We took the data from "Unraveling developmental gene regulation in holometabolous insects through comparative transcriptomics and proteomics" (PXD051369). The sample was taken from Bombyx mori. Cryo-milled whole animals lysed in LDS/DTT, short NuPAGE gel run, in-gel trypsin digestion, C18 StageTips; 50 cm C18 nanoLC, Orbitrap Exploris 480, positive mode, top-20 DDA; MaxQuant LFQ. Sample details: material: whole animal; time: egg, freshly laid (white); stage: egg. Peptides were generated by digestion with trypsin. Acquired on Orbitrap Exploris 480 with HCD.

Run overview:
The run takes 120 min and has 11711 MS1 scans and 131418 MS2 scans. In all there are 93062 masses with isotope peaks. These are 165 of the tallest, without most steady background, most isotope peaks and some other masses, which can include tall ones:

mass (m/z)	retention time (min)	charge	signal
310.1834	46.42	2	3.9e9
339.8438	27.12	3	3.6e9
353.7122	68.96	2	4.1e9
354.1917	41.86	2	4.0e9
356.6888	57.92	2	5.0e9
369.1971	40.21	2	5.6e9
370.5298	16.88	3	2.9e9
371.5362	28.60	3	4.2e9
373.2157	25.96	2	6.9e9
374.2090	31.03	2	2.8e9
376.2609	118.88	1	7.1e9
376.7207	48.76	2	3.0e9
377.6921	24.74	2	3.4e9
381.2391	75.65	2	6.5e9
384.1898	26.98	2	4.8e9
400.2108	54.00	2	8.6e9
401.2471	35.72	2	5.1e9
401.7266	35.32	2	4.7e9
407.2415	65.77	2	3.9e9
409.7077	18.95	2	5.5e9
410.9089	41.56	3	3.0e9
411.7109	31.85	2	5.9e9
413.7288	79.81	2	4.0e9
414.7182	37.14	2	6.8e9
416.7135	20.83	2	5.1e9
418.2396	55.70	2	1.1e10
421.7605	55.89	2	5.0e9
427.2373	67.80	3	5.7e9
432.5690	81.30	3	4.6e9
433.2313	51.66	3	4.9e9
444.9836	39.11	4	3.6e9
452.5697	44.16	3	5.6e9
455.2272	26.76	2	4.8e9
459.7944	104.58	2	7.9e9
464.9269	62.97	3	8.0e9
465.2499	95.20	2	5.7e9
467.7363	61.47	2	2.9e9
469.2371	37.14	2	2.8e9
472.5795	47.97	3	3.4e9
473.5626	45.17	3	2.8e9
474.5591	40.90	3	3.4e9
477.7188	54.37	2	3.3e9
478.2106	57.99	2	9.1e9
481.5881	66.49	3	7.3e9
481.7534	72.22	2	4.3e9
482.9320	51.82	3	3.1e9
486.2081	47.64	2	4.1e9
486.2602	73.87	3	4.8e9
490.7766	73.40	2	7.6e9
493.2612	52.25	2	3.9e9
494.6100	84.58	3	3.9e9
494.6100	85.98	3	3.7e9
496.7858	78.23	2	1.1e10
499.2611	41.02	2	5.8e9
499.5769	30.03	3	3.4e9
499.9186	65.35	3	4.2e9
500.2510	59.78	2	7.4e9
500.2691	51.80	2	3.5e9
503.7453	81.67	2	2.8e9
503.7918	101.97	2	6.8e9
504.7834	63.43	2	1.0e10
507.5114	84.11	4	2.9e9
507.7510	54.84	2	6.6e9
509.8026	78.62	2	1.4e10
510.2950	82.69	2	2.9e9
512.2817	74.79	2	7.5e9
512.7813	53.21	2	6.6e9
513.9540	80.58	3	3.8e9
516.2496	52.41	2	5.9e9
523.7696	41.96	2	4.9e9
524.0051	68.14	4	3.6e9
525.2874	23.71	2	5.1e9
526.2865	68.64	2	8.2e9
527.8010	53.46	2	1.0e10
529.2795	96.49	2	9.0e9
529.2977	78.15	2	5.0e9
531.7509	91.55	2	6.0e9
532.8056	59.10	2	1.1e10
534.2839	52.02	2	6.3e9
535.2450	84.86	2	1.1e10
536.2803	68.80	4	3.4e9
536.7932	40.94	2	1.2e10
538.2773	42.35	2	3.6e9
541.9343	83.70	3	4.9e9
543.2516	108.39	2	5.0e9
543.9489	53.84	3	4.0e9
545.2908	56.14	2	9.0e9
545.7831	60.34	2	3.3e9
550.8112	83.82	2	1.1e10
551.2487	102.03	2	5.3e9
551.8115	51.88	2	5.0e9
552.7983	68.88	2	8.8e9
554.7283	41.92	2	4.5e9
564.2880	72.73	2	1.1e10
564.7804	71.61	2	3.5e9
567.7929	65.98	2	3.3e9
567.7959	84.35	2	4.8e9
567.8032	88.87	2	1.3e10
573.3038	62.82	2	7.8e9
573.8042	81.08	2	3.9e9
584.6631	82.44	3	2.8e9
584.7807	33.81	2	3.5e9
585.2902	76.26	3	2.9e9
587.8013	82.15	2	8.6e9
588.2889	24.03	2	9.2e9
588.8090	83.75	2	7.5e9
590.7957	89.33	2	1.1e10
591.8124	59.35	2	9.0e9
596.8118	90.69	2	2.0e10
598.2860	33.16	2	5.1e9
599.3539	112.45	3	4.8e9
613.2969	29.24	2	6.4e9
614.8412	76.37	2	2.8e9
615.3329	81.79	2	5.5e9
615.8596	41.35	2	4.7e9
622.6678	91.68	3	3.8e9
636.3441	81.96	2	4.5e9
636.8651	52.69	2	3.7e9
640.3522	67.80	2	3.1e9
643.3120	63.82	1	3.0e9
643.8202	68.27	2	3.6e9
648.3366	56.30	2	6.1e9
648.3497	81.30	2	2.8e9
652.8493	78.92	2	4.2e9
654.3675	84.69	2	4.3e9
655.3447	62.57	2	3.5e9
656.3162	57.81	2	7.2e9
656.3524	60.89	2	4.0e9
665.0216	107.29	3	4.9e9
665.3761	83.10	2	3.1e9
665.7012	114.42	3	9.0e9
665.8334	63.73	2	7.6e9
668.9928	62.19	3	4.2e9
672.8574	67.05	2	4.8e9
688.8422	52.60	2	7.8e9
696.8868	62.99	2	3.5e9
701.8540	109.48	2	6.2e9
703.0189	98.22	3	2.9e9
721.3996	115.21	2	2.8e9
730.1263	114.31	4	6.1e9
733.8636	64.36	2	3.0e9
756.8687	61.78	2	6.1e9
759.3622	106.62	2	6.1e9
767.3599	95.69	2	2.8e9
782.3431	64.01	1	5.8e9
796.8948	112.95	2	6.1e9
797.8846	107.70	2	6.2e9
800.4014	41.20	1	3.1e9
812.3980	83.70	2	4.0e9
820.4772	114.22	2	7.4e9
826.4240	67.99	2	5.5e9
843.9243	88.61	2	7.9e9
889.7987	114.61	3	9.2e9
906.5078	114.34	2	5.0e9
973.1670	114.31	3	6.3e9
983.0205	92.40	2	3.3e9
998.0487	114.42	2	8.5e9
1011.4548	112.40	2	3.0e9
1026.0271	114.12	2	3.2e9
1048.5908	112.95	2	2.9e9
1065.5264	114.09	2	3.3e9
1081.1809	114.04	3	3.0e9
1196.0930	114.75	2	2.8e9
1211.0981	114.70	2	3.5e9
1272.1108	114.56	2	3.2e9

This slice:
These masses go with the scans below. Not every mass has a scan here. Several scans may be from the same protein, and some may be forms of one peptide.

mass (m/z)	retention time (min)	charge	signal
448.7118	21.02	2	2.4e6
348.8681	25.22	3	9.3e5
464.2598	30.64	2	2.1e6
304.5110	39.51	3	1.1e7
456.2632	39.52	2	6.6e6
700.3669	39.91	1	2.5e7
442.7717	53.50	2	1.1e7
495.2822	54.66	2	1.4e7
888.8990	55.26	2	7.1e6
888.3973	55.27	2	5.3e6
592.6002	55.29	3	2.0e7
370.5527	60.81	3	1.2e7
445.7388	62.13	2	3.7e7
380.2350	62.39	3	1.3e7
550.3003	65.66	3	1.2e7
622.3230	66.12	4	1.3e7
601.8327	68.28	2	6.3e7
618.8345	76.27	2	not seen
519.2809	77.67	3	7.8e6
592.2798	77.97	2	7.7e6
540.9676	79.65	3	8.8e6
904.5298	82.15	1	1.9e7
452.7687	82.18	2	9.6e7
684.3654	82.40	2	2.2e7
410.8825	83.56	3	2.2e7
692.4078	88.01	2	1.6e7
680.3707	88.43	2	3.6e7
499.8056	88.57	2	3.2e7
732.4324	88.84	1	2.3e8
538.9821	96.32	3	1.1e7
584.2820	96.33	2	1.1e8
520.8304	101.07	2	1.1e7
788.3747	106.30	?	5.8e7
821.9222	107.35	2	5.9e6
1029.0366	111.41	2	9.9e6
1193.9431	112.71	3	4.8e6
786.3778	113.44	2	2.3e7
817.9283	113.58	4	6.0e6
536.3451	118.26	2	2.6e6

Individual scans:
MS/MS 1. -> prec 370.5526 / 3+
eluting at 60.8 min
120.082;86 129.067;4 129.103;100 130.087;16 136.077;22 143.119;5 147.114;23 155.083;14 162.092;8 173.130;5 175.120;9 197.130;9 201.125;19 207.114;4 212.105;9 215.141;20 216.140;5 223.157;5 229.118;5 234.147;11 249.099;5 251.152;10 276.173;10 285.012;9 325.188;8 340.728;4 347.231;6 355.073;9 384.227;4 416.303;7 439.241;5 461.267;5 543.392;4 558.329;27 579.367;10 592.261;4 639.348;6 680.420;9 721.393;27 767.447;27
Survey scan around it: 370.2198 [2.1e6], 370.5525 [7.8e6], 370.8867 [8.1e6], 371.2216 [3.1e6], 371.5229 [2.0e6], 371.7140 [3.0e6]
Leading candidate: IFKYPNLSK [99%]
Explained peaks: 147.114 y1, 234.147 y2, 347.231 y3, 558.329 y5, 721.393 y6, 325.188 b5^2+, 129.103 y1-H2O, 130.087 y1-NH3, 173.130 internal LS-CO, 201.125 internal LS, 212.105 internal PN, 276.173 internal FK, 120.082 Imm-F, 136.077 Imm-Y

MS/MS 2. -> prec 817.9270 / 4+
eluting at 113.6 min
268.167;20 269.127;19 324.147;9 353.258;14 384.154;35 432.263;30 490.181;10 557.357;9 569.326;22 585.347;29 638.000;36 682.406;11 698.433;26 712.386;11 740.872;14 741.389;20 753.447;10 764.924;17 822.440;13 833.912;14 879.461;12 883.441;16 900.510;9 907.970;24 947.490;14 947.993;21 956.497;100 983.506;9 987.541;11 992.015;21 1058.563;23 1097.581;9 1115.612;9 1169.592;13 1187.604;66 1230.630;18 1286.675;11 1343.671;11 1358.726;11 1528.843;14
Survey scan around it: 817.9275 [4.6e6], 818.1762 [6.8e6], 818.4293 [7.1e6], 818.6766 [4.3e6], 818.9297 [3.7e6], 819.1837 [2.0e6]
Leading candidate: LGPLGFLSTGDEVAPGNN(deam)GLKDQSFALHWVK [98%]
Explained peaks: 432.263 y3, 569.326 y4, 682.406 y5, 753.447 y6, 900.510 y7, 987.541 y8, 1115.612 y9, 1230.630 y10, 1358.726 y11, 1528.843 y13, 764.924 y13^2+, 822.440 y14^2+, 879.461 y15^2+, 907.970 y16^2+, 956.497 y17^2+, 638.000 y17^3+, 992.015 y18^2+, 268.167 b3, 585.347 b6, 698.433 b7, 1058.563 b11, 1187.604 b12, 1286.675 b13, 947.490 y17-H2O^2+, 947.993 y17-NH3^2+, 983.506 y18-NH3^2+, 1169.592 b12-H2O, 269.127 internal PGN, 324.147 internal HW, 384.154 internal PGNN(deam)

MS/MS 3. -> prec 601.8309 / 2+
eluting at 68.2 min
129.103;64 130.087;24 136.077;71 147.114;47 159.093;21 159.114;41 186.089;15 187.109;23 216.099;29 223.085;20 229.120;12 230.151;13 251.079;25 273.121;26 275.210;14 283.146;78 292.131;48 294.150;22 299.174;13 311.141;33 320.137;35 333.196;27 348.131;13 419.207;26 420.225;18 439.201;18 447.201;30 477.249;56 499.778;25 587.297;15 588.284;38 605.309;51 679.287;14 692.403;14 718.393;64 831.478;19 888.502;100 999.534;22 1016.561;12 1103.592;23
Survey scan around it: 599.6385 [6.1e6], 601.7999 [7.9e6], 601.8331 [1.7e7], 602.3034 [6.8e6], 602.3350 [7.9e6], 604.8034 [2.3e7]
Leading candidate: VSQGLIQGSWK [99%]
Explained peaks: 147.114 y1, 333.196 y2, 420.225 y3, 477.249 y4, 605.309 y5, 718.393 y6, 831.478 y7, 888.502 y8, 1016.561 y9, 1103.592 y10, 187.109 b2, 129.103 y1-H2O, 130.087 y1-NH3, 587.297 y5-H2O, 588.284 y5-NH3, 294.150 y5-H2O^2+, 999.534 y9-NH3, 499.778 y9-H2O^2+, 159.114 a2, 186.089 internal QG, 216.099 internal SQ, 273.121 internal SQG, 299.174 internal QGL, 159.093 Imm-W

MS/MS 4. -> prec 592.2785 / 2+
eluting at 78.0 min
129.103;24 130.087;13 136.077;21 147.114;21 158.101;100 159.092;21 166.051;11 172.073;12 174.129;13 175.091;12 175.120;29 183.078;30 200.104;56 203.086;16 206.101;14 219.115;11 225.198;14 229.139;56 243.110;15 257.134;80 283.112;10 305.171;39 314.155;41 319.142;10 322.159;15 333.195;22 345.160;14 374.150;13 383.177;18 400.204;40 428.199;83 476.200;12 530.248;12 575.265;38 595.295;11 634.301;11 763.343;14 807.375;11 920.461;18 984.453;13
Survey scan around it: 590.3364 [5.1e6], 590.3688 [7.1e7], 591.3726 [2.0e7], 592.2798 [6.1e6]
Leading candidate: AQIEM(ox)FDWK [99%]
Explained peaks: 147.114 y1, 333.195 y2, 595.295 y4, 984.453 y7, 200.104 b2, 129.103 y1-H2O, 130.087 y1-NH3, 807.375 y6-CH4SO, 920.461 y7-CH4SO, 183.078 b2-NH3, 159.092 Imm-W

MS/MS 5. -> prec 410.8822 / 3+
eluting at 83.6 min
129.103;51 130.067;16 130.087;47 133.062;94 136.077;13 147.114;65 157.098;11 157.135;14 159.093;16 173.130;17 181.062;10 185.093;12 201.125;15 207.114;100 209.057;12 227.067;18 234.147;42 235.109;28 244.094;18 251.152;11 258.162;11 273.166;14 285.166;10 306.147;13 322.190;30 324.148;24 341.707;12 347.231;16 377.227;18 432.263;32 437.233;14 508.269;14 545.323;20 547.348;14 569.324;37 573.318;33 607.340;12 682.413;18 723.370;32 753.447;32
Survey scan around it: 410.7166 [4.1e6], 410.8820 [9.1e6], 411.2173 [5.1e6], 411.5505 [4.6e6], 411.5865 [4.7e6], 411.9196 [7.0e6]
Relative to scan 2, this peptide measures about 2038.05 Da lighter. Recurring here: scan 2's y3, y4, y5 and y6.
Leading candidate: DQSFALHWVK [99%]
Explained peaks: 147.114 y1, 432.263 y3, 569.324 y4, 285.166 y4^2+, 682.413 y5, 341.707 y5^2+, 753.447 y6, 377.227 y6^2+, 244.094 b2, 129.103 y1-H2O, 130.087 y1-NH3, 227.067 b2-NH3, 306.147 internal SFA, 322.190 internal ALH, 437.233 internal LHW, 508.269 internal ALHW, 159.093 Imm-W

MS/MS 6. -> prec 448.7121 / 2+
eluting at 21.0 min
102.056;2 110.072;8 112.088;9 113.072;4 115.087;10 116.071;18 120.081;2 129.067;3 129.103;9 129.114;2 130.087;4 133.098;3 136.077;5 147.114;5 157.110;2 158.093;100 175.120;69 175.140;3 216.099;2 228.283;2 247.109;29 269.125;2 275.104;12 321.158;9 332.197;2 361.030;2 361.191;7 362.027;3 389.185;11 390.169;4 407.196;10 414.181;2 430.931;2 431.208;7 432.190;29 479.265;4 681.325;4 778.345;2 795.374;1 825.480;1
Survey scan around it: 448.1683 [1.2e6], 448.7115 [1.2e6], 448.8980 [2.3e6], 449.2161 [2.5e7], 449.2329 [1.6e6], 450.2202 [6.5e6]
Leading candidate: TNSDFGQK [85%]
Explained peaks: 147.114 y1, 332.197 y3, 479.265 y4, 681.325 y6, 795.374 y7, 216.099 b2, 129.103 y1-H2O, 130.087 y1-NH3, 778.345 y7-NH3, 389.185 y7-H2O^2+, 120.081 Imm-F

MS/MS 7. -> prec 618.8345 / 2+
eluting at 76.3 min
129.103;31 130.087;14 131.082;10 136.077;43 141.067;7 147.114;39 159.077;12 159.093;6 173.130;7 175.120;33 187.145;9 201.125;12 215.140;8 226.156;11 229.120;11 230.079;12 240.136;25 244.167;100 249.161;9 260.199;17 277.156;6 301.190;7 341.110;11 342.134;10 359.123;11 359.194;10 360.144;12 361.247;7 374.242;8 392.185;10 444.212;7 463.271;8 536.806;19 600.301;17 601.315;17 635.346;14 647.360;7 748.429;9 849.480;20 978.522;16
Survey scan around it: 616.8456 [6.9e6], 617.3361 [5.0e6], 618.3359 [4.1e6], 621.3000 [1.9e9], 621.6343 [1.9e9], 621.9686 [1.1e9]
Leading candidate: GTVETLYLDPK picked at isotope +1 [99%]
Explained peaks: 147.114 y1, 244.167 y2, 359.194 y3, 635.346 y5, 748.429 y6, 849.480 y7, 978.522 y8, 159.077 b2, 601.315 b6, 129.103 y1-H2O, 130.087 y1-NH3, 226.156 y2-H2O, 141.067 b2-H2O, 240.136 b3-H2O, 131.082 a2, 173.130 internal TV-CO, 187.145 internal TL-CO, 201.125 internal TV, 215.140 internal TL, 229.120 internal VE, 249.161 internal LY-CO, 277.156 internal LY, 392.185 internal YLD, 136.077 Imm-Y

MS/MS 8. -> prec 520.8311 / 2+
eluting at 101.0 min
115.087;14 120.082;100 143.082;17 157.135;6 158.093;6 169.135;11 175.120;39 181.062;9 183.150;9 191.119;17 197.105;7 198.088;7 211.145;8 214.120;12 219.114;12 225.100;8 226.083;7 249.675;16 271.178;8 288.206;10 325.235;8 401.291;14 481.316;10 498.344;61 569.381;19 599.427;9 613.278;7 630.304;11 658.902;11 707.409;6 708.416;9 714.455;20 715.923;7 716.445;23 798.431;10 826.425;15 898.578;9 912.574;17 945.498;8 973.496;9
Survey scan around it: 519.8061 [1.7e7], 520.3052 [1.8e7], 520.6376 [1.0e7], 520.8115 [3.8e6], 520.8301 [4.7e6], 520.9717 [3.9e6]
Leading candidate: AAALDLVVLR [99%]
Explained peaks: 175.120 y1, 288.206 y2, 599.427 y5, 714.455 y6, 898.578 y8, 143.082 b2, 214.120 b3, 158.093 y1-NH3, 271.178 y2-NH3, 115.087 a2
Likely interfering peptide: QNTFRPVFAPLLR, 3+, precursor 520.30. Ions: 401.291 y3, 498.344 y4, 569.381 y5, 716.445 y6, 912.574 y8

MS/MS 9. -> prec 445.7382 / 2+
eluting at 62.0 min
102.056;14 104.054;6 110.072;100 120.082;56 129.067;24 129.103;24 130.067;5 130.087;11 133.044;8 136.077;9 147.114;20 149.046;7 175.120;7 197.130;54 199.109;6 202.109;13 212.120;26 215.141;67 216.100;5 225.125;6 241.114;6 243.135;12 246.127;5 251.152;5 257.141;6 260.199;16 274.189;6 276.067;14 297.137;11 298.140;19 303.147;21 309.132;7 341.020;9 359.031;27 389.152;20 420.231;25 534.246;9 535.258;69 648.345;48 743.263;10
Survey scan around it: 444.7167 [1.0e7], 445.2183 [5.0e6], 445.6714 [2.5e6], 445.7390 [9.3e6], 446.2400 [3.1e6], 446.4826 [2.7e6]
Leading candidate: EIIDC(cam)LK [95%]
Explained peaks: 147.114 y1, 260.199 y2, 420.231 y3, 535.258 y4, 648.345 y5, 243.135 b2, 129.103 y1-H2O, 130.087 y1-NH3, 225.125 b2-H2O, 102.056 a1, 215.141 a2, 389.152 internal IDC(cam), 133.044 Imm-C(cam)

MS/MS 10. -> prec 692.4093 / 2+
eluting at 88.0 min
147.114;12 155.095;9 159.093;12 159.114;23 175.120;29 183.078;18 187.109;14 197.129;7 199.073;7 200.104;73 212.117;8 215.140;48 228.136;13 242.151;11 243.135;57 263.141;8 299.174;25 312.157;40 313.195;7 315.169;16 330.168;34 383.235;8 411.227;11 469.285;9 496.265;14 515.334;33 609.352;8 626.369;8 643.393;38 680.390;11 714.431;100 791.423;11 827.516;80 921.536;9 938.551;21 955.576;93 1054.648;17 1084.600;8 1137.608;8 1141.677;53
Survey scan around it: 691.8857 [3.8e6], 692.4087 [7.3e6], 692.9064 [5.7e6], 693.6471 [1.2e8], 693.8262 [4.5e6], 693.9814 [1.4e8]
Leading candidate: LESVQLAQGGLLR [90%]
Explained peaks: 175.120 y1, 515.334 y5, 643.393 y6, 714.431 y7, 827.516 y8, 955.576 y9, 1054.648 y10, 1141.677 y11, 243.135 b2, 330.168 b3, 626.369 y6-NH3, 938.551 y9-NH3, 312.157 b3-H2O, 411.227 b4-H2O, 215.140 a2, 159.114 internal SV-CO, 187.109 internal SV, 200.104 internal AQ, 228.136 internal VQ, 242.151 internal QL, 315.169 internal SVQ

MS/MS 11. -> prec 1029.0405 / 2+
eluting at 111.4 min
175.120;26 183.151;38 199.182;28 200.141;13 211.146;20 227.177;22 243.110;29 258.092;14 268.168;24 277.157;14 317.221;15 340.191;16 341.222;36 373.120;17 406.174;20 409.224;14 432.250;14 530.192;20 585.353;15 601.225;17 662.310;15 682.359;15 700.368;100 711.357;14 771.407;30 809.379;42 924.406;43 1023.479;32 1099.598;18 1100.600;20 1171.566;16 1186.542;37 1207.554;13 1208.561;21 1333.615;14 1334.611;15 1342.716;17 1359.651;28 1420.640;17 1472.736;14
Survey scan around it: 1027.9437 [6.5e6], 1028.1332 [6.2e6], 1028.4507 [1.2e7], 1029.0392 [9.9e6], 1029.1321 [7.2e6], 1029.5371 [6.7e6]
Leading candidate: LGPLGFLSTGDEVAPGNN(deam)GLK [90%]
Explained peaks: 317.221 y3, 432.250 y4, 700.368 y7, 771.407 y8, 1171.566 y12, 1359.651 y14, 1472.736 y15, 268.168 b3

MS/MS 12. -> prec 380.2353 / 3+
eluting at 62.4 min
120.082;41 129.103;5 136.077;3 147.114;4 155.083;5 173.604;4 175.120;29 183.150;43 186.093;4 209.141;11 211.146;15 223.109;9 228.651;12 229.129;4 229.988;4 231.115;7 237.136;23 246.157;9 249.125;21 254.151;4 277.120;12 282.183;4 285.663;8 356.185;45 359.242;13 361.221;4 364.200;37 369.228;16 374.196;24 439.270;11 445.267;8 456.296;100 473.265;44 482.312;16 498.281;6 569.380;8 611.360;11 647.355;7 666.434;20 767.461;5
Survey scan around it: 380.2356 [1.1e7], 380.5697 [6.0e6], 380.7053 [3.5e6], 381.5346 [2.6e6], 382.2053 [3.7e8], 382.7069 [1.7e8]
Leading candidate: HVHVPLPLAR [99%]
Explained peaks: 175.120 y1, 246.157 y2, 359.242 y3, 456.296 y4, 228.651 y4^2+, 569.380 y5, 666.434 y6, 237.136 b2, 374.196 b3, 473.265 b4, 285.663 b5^2+, 229.129 y2-NH3, 439.270 y4-NH3, 356.185 b3-H2O, 209.141 a2, 445.267 a4, 183.150 internal PL-CO, 211.146 internal PL, 282.183 internal PLA

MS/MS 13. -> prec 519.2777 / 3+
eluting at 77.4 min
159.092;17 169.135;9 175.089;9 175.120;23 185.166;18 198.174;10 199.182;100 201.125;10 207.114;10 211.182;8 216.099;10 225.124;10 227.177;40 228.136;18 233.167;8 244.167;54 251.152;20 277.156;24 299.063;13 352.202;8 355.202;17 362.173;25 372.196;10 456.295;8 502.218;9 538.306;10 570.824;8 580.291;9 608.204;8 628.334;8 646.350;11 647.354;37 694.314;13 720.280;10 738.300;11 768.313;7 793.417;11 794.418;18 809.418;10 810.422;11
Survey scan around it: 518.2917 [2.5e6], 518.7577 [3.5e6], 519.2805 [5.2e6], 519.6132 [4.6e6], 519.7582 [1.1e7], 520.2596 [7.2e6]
Leading candidate: IHTVSVDGNLFEPK [90%]
Explained peaks: 244.167 y2, 251.152 b2, 352.202 b3, 538.306 b5, 809.418 b8, 355.202 y3-H2O

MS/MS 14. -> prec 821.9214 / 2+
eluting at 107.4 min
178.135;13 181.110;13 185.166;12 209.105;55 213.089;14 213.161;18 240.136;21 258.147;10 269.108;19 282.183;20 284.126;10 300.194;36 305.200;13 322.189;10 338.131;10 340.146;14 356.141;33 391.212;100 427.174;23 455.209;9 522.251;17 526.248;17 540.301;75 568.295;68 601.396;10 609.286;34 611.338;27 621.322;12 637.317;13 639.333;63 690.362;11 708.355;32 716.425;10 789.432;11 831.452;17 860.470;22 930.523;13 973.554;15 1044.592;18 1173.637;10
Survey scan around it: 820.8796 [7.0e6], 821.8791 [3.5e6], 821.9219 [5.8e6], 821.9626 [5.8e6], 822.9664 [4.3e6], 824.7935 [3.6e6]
Leading candidate: GGAPDAEALAVEVWTR picked at isotope +1 [90%]
Explained peaks: 690.362 y5, 789.432 y6, 860.470 y7, 973.554 y8, 1044.592 y9, 1173.637 y10

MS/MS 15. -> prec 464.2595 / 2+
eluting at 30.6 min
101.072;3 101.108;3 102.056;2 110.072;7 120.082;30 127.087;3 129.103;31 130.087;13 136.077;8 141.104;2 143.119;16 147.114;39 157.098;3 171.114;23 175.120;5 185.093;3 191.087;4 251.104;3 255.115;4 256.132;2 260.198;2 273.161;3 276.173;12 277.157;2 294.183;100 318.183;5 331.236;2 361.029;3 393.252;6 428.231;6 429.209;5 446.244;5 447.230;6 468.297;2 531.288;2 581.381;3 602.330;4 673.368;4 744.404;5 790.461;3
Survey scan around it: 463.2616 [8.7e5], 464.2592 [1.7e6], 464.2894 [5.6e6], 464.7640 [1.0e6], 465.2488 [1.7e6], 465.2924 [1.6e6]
Leading candidate: M(ox)AQIHALK [99%]
Explained peaks: 147.114 y1, 260.198 y2, 331.236 y3, 468.297 y4, 581.381 y5, 129.103 y1-H2O, 130.087 y1-NH3, 191.087 a2, 101.072 Imm-Q, 101.108 Imm-K, 110.072 Imm-H
Likely interfering peptide: SPAAAAAVDR, 2+, precursor 464.75. Ions: 175.120 y1, 185.093 b2, 256.132 b3, 602.330 y6, 673.368 y7, 744.404 y8

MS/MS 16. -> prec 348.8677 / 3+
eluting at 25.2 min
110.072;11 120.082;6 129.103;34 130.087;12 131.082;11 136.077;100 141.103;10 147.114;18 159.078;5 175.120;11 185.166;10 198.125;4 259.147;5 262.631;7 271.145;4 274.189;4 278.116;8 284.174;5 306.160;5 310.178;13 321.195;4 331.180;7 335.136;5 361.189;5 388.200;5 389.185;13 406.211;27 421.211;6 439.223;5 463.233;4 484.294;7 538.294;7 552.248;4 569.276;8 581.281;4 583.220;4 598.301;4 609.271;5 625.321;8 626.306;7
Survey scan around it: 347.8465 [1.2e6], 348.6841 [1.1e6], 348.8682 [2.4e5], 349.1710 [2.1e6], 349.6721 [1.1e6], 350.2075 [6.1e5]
Leading candidate: no peptide assigned

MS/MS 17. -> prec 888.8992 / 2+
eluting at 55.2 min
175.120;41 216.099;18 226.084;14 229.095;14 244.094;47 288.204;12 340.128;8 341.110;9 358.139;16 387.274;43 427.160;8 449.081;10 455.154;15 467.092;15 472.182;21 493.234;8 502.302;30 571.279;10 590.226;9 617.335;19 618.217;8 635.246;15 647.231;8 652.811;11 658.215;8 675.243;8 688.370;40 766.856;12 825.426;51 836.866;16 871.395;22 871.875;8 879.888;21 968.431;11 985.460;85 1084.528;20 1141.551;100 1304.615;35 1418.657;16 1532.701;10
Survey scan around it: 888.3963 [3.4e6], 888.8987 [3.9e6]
Leading candidate: NENNYGVC(cam)HADDVLR picked at isotope +1 [99%]
Explained peaks: 175.120 y1, 288.204 y2, 387.274 y3, 502.302 y4, 617.335 y5, 688.370 y6, 825.426 y7, 985.460 y8, 493.234 y8^2+, 1084.528 y9, 1141.551 y10, 571.279 y10^2+, 1304.615 y11, 652.811 y11^2+, 1418.657 y12, 1532.701 y13, 766.856 y13^2+, 244.094 b2, 358.139 b3, 472.182 b4, 635.246 b5, 968.431 y8-NH3, 226.084 b2-H2O, 340.128 b3-H2O, 341.110 b3-NH3, 455.154 b4-NH3, 618.217 b5-NH3, 675.243 b6-NH3, 216.099 a2, 879.888 prec-NH3^2+, 229.095 internal NN

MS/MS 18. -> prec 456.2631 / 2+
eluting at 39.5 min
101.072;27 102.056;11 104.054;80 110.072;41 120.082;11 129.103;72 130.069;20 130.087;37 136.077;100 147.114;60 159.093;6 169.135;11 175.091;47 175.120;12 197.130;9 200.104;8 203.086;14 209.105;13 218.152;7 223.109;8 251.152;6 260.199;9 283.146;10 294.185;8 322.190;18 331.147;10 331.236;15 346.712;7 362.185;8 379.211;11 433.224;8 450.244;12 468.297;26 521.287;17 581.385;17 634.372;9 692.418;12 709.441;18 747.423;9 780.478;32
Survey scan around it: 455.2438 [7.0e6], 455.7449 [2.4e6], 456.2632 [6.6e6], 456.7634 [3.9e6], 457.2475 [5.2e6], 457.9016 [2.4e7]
Relative to scan 15, the neutral mass is about 15.99 Da lighter. Shared peaks include scan 15's y1, y2, y3, y4 and y5.
Leading candidate: MAQIHALK [99%]
Explained peaks: 147.114 y1, 260.199 y2, 331.236 y3, 468.297 y4, 581.385 y5, 709.441 y6, 780.478 y7, 203.086 b2, 331.147 b3, 129.103 y1-H2O, 130.087 y1-NH3, 692.418 y6-NH3, 346.712 y6-NH3^2+, 175.091 a2, 200.104 internal AQ, 209.105 internal HA, 251.152 internal IH, 322.190 internal IHA, 379.211 internal QIH, 101.072 Imm-Q, 104.054 Imm-M, 110.072 Imm-H

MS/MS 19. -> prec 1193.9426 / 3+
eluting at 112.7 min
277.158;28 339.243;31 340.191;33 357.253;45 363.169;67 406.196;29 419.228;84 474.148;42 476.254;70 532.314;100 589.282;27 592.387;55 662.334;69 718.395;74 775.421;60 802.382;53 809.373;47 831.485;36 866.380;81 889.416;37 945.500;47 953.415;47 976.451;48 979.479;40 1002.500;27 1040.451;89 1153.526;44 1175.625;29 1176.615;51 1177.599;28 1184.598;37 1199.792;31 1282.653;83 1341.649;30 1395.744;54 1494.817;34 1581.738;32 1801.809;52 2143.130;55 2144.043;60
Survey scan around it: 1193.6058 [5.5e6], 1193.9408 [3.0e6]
Leading candidate: VTNTGLEWTPIKPGVPEISYLEISSPTDM(ox)QMK picked at isotope +2 [35%]; or VTNTGLEWTPIKPGVPEISYLEISSPTDMQM(ox)K picked at isotope +2 [20%]
The peaks do not settle the modification site.
Explained peaks (best match): 866.380 y7, 953.415 y8, 1040.451 y9, 1153.526 y10, 1002.500 b9, 1494.817 b14, 802.382 y7-CH4SO, 889.416 y8-CH4SO, 976.451 y9-CH4SO

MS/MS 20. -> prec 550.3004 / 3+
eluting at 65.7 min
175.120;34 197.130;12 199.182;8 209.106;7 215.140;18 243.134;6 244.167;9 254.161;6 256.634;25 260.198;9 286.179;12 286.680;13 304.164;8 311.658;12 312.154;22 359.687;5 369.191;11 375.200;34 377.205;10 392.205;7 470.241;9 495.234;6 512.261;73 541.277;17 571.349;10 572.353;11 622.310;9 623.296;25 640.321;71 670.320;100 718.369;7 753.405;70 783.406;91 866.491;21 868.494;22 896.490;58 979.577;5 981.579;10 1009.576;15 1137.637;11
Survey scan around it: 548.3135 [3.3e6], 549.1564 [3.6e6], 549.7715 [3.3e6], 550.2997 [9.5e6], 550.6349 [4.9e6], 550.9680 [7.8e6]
Leading candidate: RPDTAELLLQHAER [99%]
Explained peaks: 175.120 y1, 304.164 y2, 375.200 y3, 512.261 y4, 256.634 y4^2+, 640.321 y5, 753.405 y6, 377.205 y6^2+, 866.491 y7, 979.577 y8, 254.161 b2, 369.191 b3, 470.241 b4, 541.277 b5, 670.320 b6, 783.406 b7, 392.205 b7^2+, 896.490 b8, 1009.576 b9, 1137.637 b10, 495.234 y4-NH3, 622.310 y5-H2O, 623.296 y5-NH3, 311.658 y5-H2O^2+, 312.154 y5-NH3^2+, 868.494 a8, 981.579 a9, 209.106 internal HA, 215.140 internal EL-CO, 243.134 internal EL

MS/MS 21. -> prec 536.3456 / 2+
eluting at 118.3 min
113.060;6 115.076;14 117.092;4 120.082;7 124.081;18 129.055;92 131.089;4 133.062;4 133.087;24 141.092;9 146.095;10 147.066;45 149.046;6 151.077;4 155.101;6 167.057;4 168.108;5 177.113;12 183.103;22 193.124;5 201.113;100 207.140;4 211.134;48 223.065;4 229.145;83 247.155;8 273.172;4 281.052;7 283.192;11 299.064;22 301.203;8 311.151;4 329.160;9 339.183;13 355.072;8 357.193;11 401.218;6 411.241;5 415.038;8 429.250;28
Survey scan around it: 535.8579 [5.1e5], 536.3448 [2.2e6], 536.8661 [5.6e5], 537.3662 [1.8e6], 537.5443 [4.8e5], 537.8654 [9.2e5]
Leading candidate: no reliable match

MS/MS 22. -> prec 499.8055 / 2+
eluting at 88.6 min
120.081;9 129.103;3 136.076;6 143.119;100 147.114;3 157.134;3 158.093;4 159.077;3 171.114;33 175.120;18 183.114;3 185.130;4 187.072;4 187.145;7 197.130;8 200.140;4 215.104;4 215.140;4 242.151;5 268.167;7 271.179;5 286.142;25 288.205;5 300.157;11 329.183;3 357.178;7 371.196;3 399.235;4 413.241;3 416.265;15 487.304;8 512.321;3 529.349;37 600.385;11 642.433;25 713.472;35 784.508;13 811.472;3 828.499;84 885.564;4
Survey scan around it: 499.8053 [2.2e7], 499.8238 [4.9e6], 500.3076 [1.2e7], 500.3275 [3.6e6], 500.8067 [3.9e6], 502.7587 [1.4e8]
Leading candidate: AVDALLQLR [99%]
Explained peaks: 175.120 y1, 288.205 y2, 416.265 y3, 529.349 y4, 642.433 y5, 713.472 y6, 828.499 y7, 171.114 b2, 286.142 b3, 357.178 b4, 158.093 y1-NH3, 271.179 y2-NH3, 399.235 y3-NH3, 512.321 y4-NH3, 811.472 y7-NH3, 143.119 a2, 329.183 a4, 157.134 internal AL-CO, 159.077 internal DA-CO, 185.130 internal AL, 187.072 internal DA, 215.104 internal VD, 242.151 internal LQ, 300.157 internal DAL, 413.241 internal DALL

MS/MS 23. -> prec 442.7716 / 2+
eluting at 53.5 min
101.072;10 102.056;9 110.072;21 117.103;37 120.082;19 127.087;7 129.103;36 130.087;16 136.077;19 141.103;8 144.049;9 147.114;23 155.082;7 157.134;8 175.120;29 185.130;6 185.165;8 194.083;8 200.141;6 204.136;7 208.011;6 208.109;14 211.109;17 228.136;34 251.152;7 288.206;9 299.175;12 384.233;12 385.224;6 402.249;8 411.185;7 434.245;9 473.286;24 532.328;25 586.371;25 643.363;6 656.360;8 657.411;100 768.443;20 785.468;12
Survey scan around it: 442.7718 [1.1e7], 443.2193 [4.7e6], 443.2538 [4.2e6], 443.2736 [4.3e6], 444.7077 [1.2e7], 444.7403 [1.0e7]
Leading candidate: VQALANLR [99%]
Explained peaks: 175.120 y1, 288.206 y2, 402.249 y3, 473.286 y4, 586.371 y5, 657.411 y6, 785.468 y7, 228.136 b2, 299.175 b3, 385.224 y3-NH3, 768.443 y7-NH3, 211.109 b2-NH3, 200.141 a2, 157.134 internal AL-CO, 185.130 internal AL, 101.072 Imm-Q

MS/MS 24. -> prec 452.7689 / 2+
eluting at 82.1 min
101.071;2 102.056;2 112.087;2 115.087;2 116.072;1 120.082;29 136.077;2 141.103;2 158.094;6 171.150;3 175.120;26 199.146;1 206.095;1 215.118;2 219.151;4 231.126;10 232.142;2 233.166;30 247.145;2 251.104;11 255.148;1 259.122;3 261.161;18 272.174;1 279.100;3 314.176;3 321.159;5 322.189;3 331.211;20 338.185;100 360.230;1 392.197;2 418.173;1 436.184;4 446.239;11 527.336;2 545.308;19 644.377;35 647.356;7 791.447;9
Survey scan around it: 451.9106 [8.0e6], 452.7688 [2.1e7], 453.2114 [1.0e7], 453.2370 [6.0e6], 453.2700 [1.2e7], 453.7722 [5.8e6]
Leading candidate: LFVVDVGR [99%]
Explained peaks: 175.120 y1, 232.142 y2, 331.211 y3, 446.239 y4, 545.308 y5, 644.377 y6, 791.447 y7, 261.161 b2, 360.230 b3, 158.094 y1-NH3, 215.118 y2-NH3, 314.176 y6-NH3^2+, 233.166 a2, 171.150 internal VV-CO, 199.146 internal VV, 219.151 internal FV-CO, 247.145 internal FV, 112.087 Imm-R-NH3, 120.082 Imm-F

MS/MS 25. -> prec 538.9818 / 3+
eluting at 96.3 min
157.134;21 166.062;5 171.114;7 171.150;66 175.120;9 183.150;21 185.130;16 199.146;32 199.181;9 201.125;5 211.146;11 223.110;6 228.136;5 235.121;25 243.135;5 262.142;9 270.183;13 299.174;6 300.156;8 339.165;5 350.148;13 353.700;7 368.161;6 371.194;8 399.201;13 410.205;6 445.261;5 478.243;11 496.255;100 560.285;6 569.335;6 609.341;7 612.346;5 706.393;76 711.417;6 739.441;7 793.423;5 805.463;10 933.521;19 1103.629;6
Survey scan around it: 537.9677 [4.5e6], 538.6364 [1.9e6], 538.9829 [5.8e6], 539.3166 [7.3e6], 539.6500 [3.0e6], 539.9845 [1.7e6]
Leading candidate: VVALEGLGAVPLPHDK [99%]
Explained peaks: 262.142 y2, 399.201 y3, 496.255 y4, 609.341 y5, 706.393 y6, 353.700 y6^2+, 805.463 y7, 933.521 y9, 1103.629 y11, 199.146 b2, 270.183 b3, 569.335 b6, 739.441 b8, 478.243 y4-H2O, 171.150 a2, 157.134 internal AL-CO, 171.114 internal VA, 183.150 internal PL-CO, 185.130 internal AL, 211.146 internal PL, 228.136 internal GLG, 235.121 internal PH, 243.135 internal LE, 299.174 internal GLGA, 300.156 internal LEG, 350.148 internal PHD, 371.194 internal ALEG, 445.261 internal PLPH, 560.285 internal PLPHD

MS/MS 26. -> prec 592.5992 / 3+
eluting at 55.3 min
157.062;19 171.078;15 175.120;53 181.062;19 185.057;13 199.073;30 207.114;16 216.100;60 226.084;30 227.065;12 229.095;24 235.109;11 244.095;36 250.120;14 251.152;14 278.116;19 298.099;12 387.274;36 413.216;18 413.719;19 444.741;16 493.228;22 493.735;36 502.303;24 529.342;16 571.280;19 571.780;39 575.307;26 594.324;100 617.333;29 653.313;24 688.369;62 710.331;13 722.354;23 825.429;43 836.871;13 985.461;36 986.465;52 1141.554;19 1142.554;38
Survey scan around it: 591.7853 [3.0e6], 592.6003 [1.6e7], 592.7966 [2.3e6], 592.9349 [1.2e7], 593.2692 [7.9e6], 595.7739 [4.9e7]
Leading candidate: NENNYGVC(cam)HADDVLR [99%]
Explained peaks: 175.120 y1, 387.274 y3, 502.303 y4, 617.333 y5, 688.369 y6, 825.429 y7, 413.216 y7^2+, 985.461 y8, 1141.554 y10, 571.280 y10^2+, 244.095 b2, 226.084 b2-H2O, 227.065 b2-NH3, 216.100 a2, 229.095 internal NN, 250.120 internal NY-CO, 278.116 internal NY, 298.099 internal C(cam)H, 413.719 y7^2+ M+1

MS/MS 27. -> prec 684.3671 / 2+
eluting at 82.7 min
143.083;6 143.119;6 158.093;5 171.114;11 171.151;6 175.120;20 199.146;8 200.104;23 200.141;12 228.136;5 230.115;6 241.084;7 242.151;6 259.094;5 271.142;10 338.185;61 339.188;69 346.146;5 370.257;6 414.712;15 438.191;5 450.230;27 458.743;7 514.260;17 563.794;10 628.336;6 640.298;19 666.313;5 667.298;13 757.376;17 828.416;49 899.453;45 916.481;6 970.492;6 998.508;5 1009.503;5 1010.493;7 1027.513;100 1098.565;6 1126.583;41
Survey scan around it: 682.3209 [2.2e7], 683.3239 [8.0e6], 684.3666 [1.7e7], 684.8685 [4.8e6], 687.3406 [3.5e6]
Leading candidate: unassigned

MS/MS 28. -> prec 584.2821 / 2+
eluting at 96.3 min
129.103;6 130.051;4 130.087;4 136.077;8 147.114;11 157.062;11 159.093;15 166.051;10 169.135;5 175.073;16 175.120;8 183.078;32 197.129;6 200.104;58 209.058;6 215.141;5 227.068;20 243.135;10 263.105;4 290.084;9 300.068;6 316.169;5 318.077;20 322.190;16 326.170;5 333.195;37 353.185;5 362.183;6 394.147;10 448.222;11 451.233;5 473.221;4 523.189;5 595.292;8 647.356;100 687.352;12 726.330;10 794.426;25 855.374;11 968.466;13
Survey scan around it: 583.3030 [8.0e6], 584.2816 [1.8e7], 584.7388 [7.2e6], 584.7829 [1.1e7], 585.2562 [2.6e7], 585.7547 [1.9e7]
Against scan 4, the neutral mass is about 15.99 Da lighter. The peaks in common include scan 4's b2, y1, y2 and y4. Shifted by that mass: that scan's y7 to 968.466.
Leading candidate: AQIEMFDWK [99%]
Explained peaks: 147.114 y1, 333.195 y2, 448.222 y3, 595.292 y4, 726.330 y5, 855.374 y6, 968.466 y7, 200.104 b2, 129.103 y1-H2O, 130.087 y1-NH3, 316.169 y2-NH3, 183.078 b2-NH3, 394.147 internal MFD, 523.189 internal EMFD, 159.093 Imm-W

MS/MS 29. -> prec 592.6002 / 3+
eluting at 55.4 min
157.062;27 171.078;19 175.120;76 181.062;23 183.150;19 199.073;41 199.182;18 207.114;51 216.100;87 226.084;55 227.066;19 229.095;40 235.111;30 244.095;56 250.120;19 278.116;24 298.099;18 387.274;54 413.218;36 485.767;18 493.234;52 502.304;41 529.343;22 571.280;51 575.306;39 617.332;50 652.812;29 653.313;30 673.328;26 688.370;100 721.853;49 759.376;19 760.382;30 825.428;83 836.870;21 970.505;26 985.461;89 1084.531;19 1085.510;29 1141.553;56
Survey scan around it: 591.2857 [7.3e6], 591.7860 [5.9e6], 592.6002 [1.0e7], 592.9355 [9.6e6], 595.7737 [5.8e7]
The same precursor as scan 26 and at about the same time. Shared peaks include scan 26's y4, y5, y6, y7, y7^2+, y8, y10 and y10^2+.
Leading candidate: NENNYGVC(cam)HADDVLR [99%]
Explained peaks: 175.120 y1, 387.274 y3, 502.304 y4, 617.332 y5, 688.370 y6, 825.428 y7, 413.218 y7^2+, 985.461 y8, 493.234 y8^2+, 1084.531 y9, 1141.553 y10, 571.280 y10^2+, 652.812 y11^2+, 244.095 b2, 226.084 b2-H2O, 227.066 b2-NH3, 216.100 a2, 229.095 internal NN, 250.120 internal NY-CO, 278.116 internal NY, 298.099 internal C(cam)H, 653.313 y11^2+ M+1

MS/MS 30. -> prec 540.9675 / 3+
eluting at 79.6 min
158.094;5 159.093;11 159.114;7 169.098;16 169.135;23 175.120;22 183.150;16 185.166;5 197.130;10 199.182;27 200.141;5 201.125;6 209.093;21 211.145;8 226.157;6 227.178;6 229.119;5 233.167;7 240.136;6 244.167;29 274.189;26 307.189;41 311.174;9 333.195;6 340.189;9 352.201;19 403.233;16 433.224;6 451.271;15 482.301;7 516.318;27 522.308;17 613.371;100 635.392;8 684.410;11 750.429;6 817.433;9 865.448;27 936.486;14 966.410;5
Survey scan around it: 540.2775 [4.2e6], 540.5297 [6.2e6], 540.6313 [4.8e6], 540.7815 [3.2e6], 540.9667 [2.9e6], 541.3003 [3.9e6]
Leading candidate: LTHVALDDAAPLEVR picked at isotope +1 [99%]
Explained peaks: 175.120 y1, 274.189 y2, 403.233 y3, 516.318 y4, 613.371 y5, 307.189 y5^2+, 684.410 y6, 352.201 b3, 451.271 b4, 522.308 b5, 635.392 b6, 865.448 b8, 433.224 b8^2+, 936.486 b9, 158.094 y1-NH3, 197.130 b2-H2O, 169.098 internal AP, 183.150 internal PL-CO, 201.125 internal LD-CO, 211.145 internal PL, 229.119 internal LD, 240.136 internal AAP, 340.189 internal PLE

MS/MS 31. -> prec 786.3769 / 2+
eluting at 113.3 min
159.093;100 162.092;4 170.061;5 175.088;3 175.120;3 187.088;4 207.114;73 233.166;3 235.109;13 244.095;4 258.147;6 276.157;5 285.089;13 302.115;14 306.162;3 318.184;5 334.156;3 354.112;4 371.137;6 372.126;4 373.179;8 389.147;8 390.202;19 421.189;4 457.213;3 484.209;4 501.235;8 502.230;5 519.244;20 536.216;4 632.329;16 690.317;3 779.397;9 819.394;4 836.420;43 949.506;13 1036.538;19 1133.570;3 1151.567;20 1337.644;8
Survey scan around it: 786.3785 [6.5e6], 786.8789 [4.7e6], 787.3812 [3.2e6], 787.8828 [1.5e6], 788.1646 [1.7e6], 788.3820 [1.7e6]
Leading candidate: SFWDSLGFIENEK [99%]
Explained peaks: 276.157 y2, 390.202 y3, 519.244 y4, 632.329 y5, 779.397 y6, 836.420 y7, 949.506 y8, 1036.538 y9, 1151.567 y10, 1337.644 y11, 235.109 b2, 421.189 b3, 536.216 b4, 258.147 y2-H2O, 501.235 y4-H2O, 819.394 y7-NH3, 207.114 a2, 244.095 internal EN, 302.115 internal WD, 306.162 internal FW-CO, 318.184 internal LGF, 334.156 internal FW, 371.137 internal WDS-H2O, 389.147 internal WDS, 502.230 internal WDSL, 159.093 Imm-W

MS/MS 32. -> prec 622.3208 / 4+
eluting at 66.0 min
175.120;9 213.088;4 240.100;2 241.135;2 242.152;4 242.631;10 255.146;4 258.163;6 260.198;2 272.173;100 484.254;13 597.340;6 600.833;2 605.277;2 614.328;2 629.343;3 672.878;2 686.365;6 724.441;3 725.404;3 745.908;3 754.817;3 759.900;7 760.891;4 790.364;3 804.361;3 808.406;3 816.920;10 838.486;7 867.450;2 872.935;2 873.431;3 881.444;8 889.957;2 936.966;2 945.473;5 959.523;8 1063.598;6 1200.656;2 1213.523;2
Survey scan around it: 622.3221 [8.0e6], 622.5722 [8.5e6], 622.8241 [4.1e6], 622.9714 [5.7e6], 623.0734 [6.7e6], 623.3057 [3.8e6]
Leading candidate: unassigned

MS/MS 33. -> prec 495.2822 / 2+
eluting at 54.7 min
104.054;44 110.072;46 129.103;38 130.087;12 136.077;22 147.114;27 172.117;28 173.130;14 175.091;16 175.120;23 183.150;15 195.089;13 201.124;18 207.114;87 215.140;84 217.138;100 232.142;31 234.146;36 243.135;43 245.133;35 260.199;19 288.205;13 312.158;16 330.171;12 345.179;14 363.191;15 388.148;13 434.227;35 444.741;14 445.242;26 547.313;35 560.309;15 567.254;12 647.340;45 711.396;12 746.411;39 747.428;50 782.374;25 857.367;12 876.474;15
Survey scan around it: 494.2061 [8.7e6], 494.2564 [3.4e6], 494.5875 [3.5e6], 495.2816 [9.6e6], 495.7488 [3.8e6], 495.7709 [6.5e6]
Leading candidate: LESIIAESK [99%]
Explained peaks: 147.114 y1, 234.146 y2, 363.191 y3, 434.227 y4, 547.313 y5, 747.428 y7, 876.474 y8, 243.135 b2, 330.171 b3, 129.103 y1-H2O, 130.087 y1-NH3, 345.179 y3-H2O, 312.158 b3-H2O, 215.140 a2

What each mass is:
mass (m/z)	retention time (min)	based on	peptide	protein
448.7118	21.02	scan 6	TNSDFGQK	Bmcce-7
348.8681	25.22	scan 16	unassigned	-
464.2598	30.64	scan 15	M(ox)AQIHALK	Bmcce-7
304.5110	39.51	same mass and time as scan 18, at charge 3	MAQIHALK	Bmcce-7
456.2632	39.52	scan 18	MAQIHALK	Bmcce-7
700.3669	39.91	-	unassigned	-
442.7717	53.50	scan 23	VQALANLR	Vitellogenin domain-containing protein (A0A8R2R577)
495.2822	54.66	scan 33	LESIIAESK	Mitochondrial thioredoxin 2 (Q2F5J9)
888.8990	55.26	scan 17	NENNYGVC(cam)HADDVLR picked at isotope +1	Bmcce-7
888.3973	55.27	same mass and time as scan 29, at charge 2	NENNYGVC(cam)HADDVLR	Bmcce-7
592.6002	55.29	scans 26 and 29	NENNYGVC(cam)HADDVLR	Bmcce-7
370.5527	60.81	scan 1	IFKYPNLSK	Bmcce-7
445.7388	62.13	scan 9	EIIDC(cam)LK	Bmcce-7
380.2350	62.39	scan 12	HVHVPLPLAR	Vitellogenin domain-containing protein (A0A8R2R577)
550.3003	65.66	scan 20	RPDTAELLLQHAER	Vitellogenin domain-containing protein (A0A8R2R577)
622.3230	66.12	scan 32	unassigned	-
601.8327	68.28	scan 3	VSQGLIQGSWK	Bmcce-7
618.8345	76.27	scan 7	GTVETLYLDPK picked at isotope +1	Vitellogenin domain-containing protein (A0A8R2R577)
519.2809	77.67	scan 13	IHTVSVDGNLFEPK	Leucine-rich repeat-containing protein 57 (A0A8R1WIS6)
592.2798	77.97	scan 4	AQIEM(ox)FDWK	Bmcce-7
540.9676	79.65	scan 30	LTHVALDDAAPLEVR picked at isotope +1	Vitellogenin domain-containing protein (A0A8R2R577)
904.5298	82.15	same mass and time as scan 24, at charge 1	LFVVDVGR	Bmcce-7
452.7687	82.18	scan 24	LFVVDVGR	Bmcce-7
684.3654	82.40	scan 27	unassigned	-
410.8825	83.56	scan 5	DQSFALHWVK	Bmcce-7
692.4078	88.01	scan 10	LESVQLAQGGLLR	Vitellogenin domain-containing protein (A0A8R2R577)
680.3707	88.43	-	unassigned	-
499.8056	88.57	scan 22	AVDALLQLR	Vitellogenin domain-containing protein (A0A8R2R577)
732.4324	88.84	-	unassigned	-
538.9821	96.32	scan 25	VVALEGLGAVPLPHDK	Vitellogenin domain-containing protein (A0A8R2R577)
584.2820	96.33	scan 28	AQIEMFDWK	Bmcce-7
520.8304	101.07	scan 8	AAALDLVVLR	Vitellogenin domain-containing protein (A0A8R2R577)
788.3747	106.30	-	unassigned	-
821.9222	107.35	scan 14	GGAPDAEALAVEVWTR picked at isotope +1	Vitellogenin domain-containing protein (A0A8R2R577)
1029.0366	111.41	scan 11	LGPLGFLSTGDEVAPGNN(deam)GLK	Bmcce-7
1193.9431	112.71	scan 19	VTNTGLEWTPIKPGVPEISYLEISSPTDM(ox)QMK picked at isotope +2 (only a guess)	Bmcce-7, if the peptide is right
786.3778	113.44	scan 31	SFWDSLGFIENEK	Bmcce-7
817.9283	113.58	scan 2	LGPLGFLSTGDEVAPGNN(deam)GLKDQSFALHWVK	Bmcce-7
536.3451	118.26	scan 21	unassigned	-

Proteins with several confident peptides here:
- Scans 1, 2, 3, 4, 5, 6, 9, 11, 15, 17, 18, 24, 26, 28, 29 and 31: 12 peptides of Carboxylic ester hydrolase (Bmcce-7, E1CGA6). These scans cover residues 26-36, 154-184, 262-268, 278-286, 407-422, 447-470 and 529-549 of its 558 residues. Scan 19 may belong here too.
- Scans 7, 8, 10, 12, 14, 20, 22, 23, 25 and 30: 10 peptides of Vitellogenin domain-containing protein (A0A8R2R577). These scans cover residues 122-132, 355-363, 453-474, 483-498, 502-536, 608-620 and 631-646 of its 683 residues.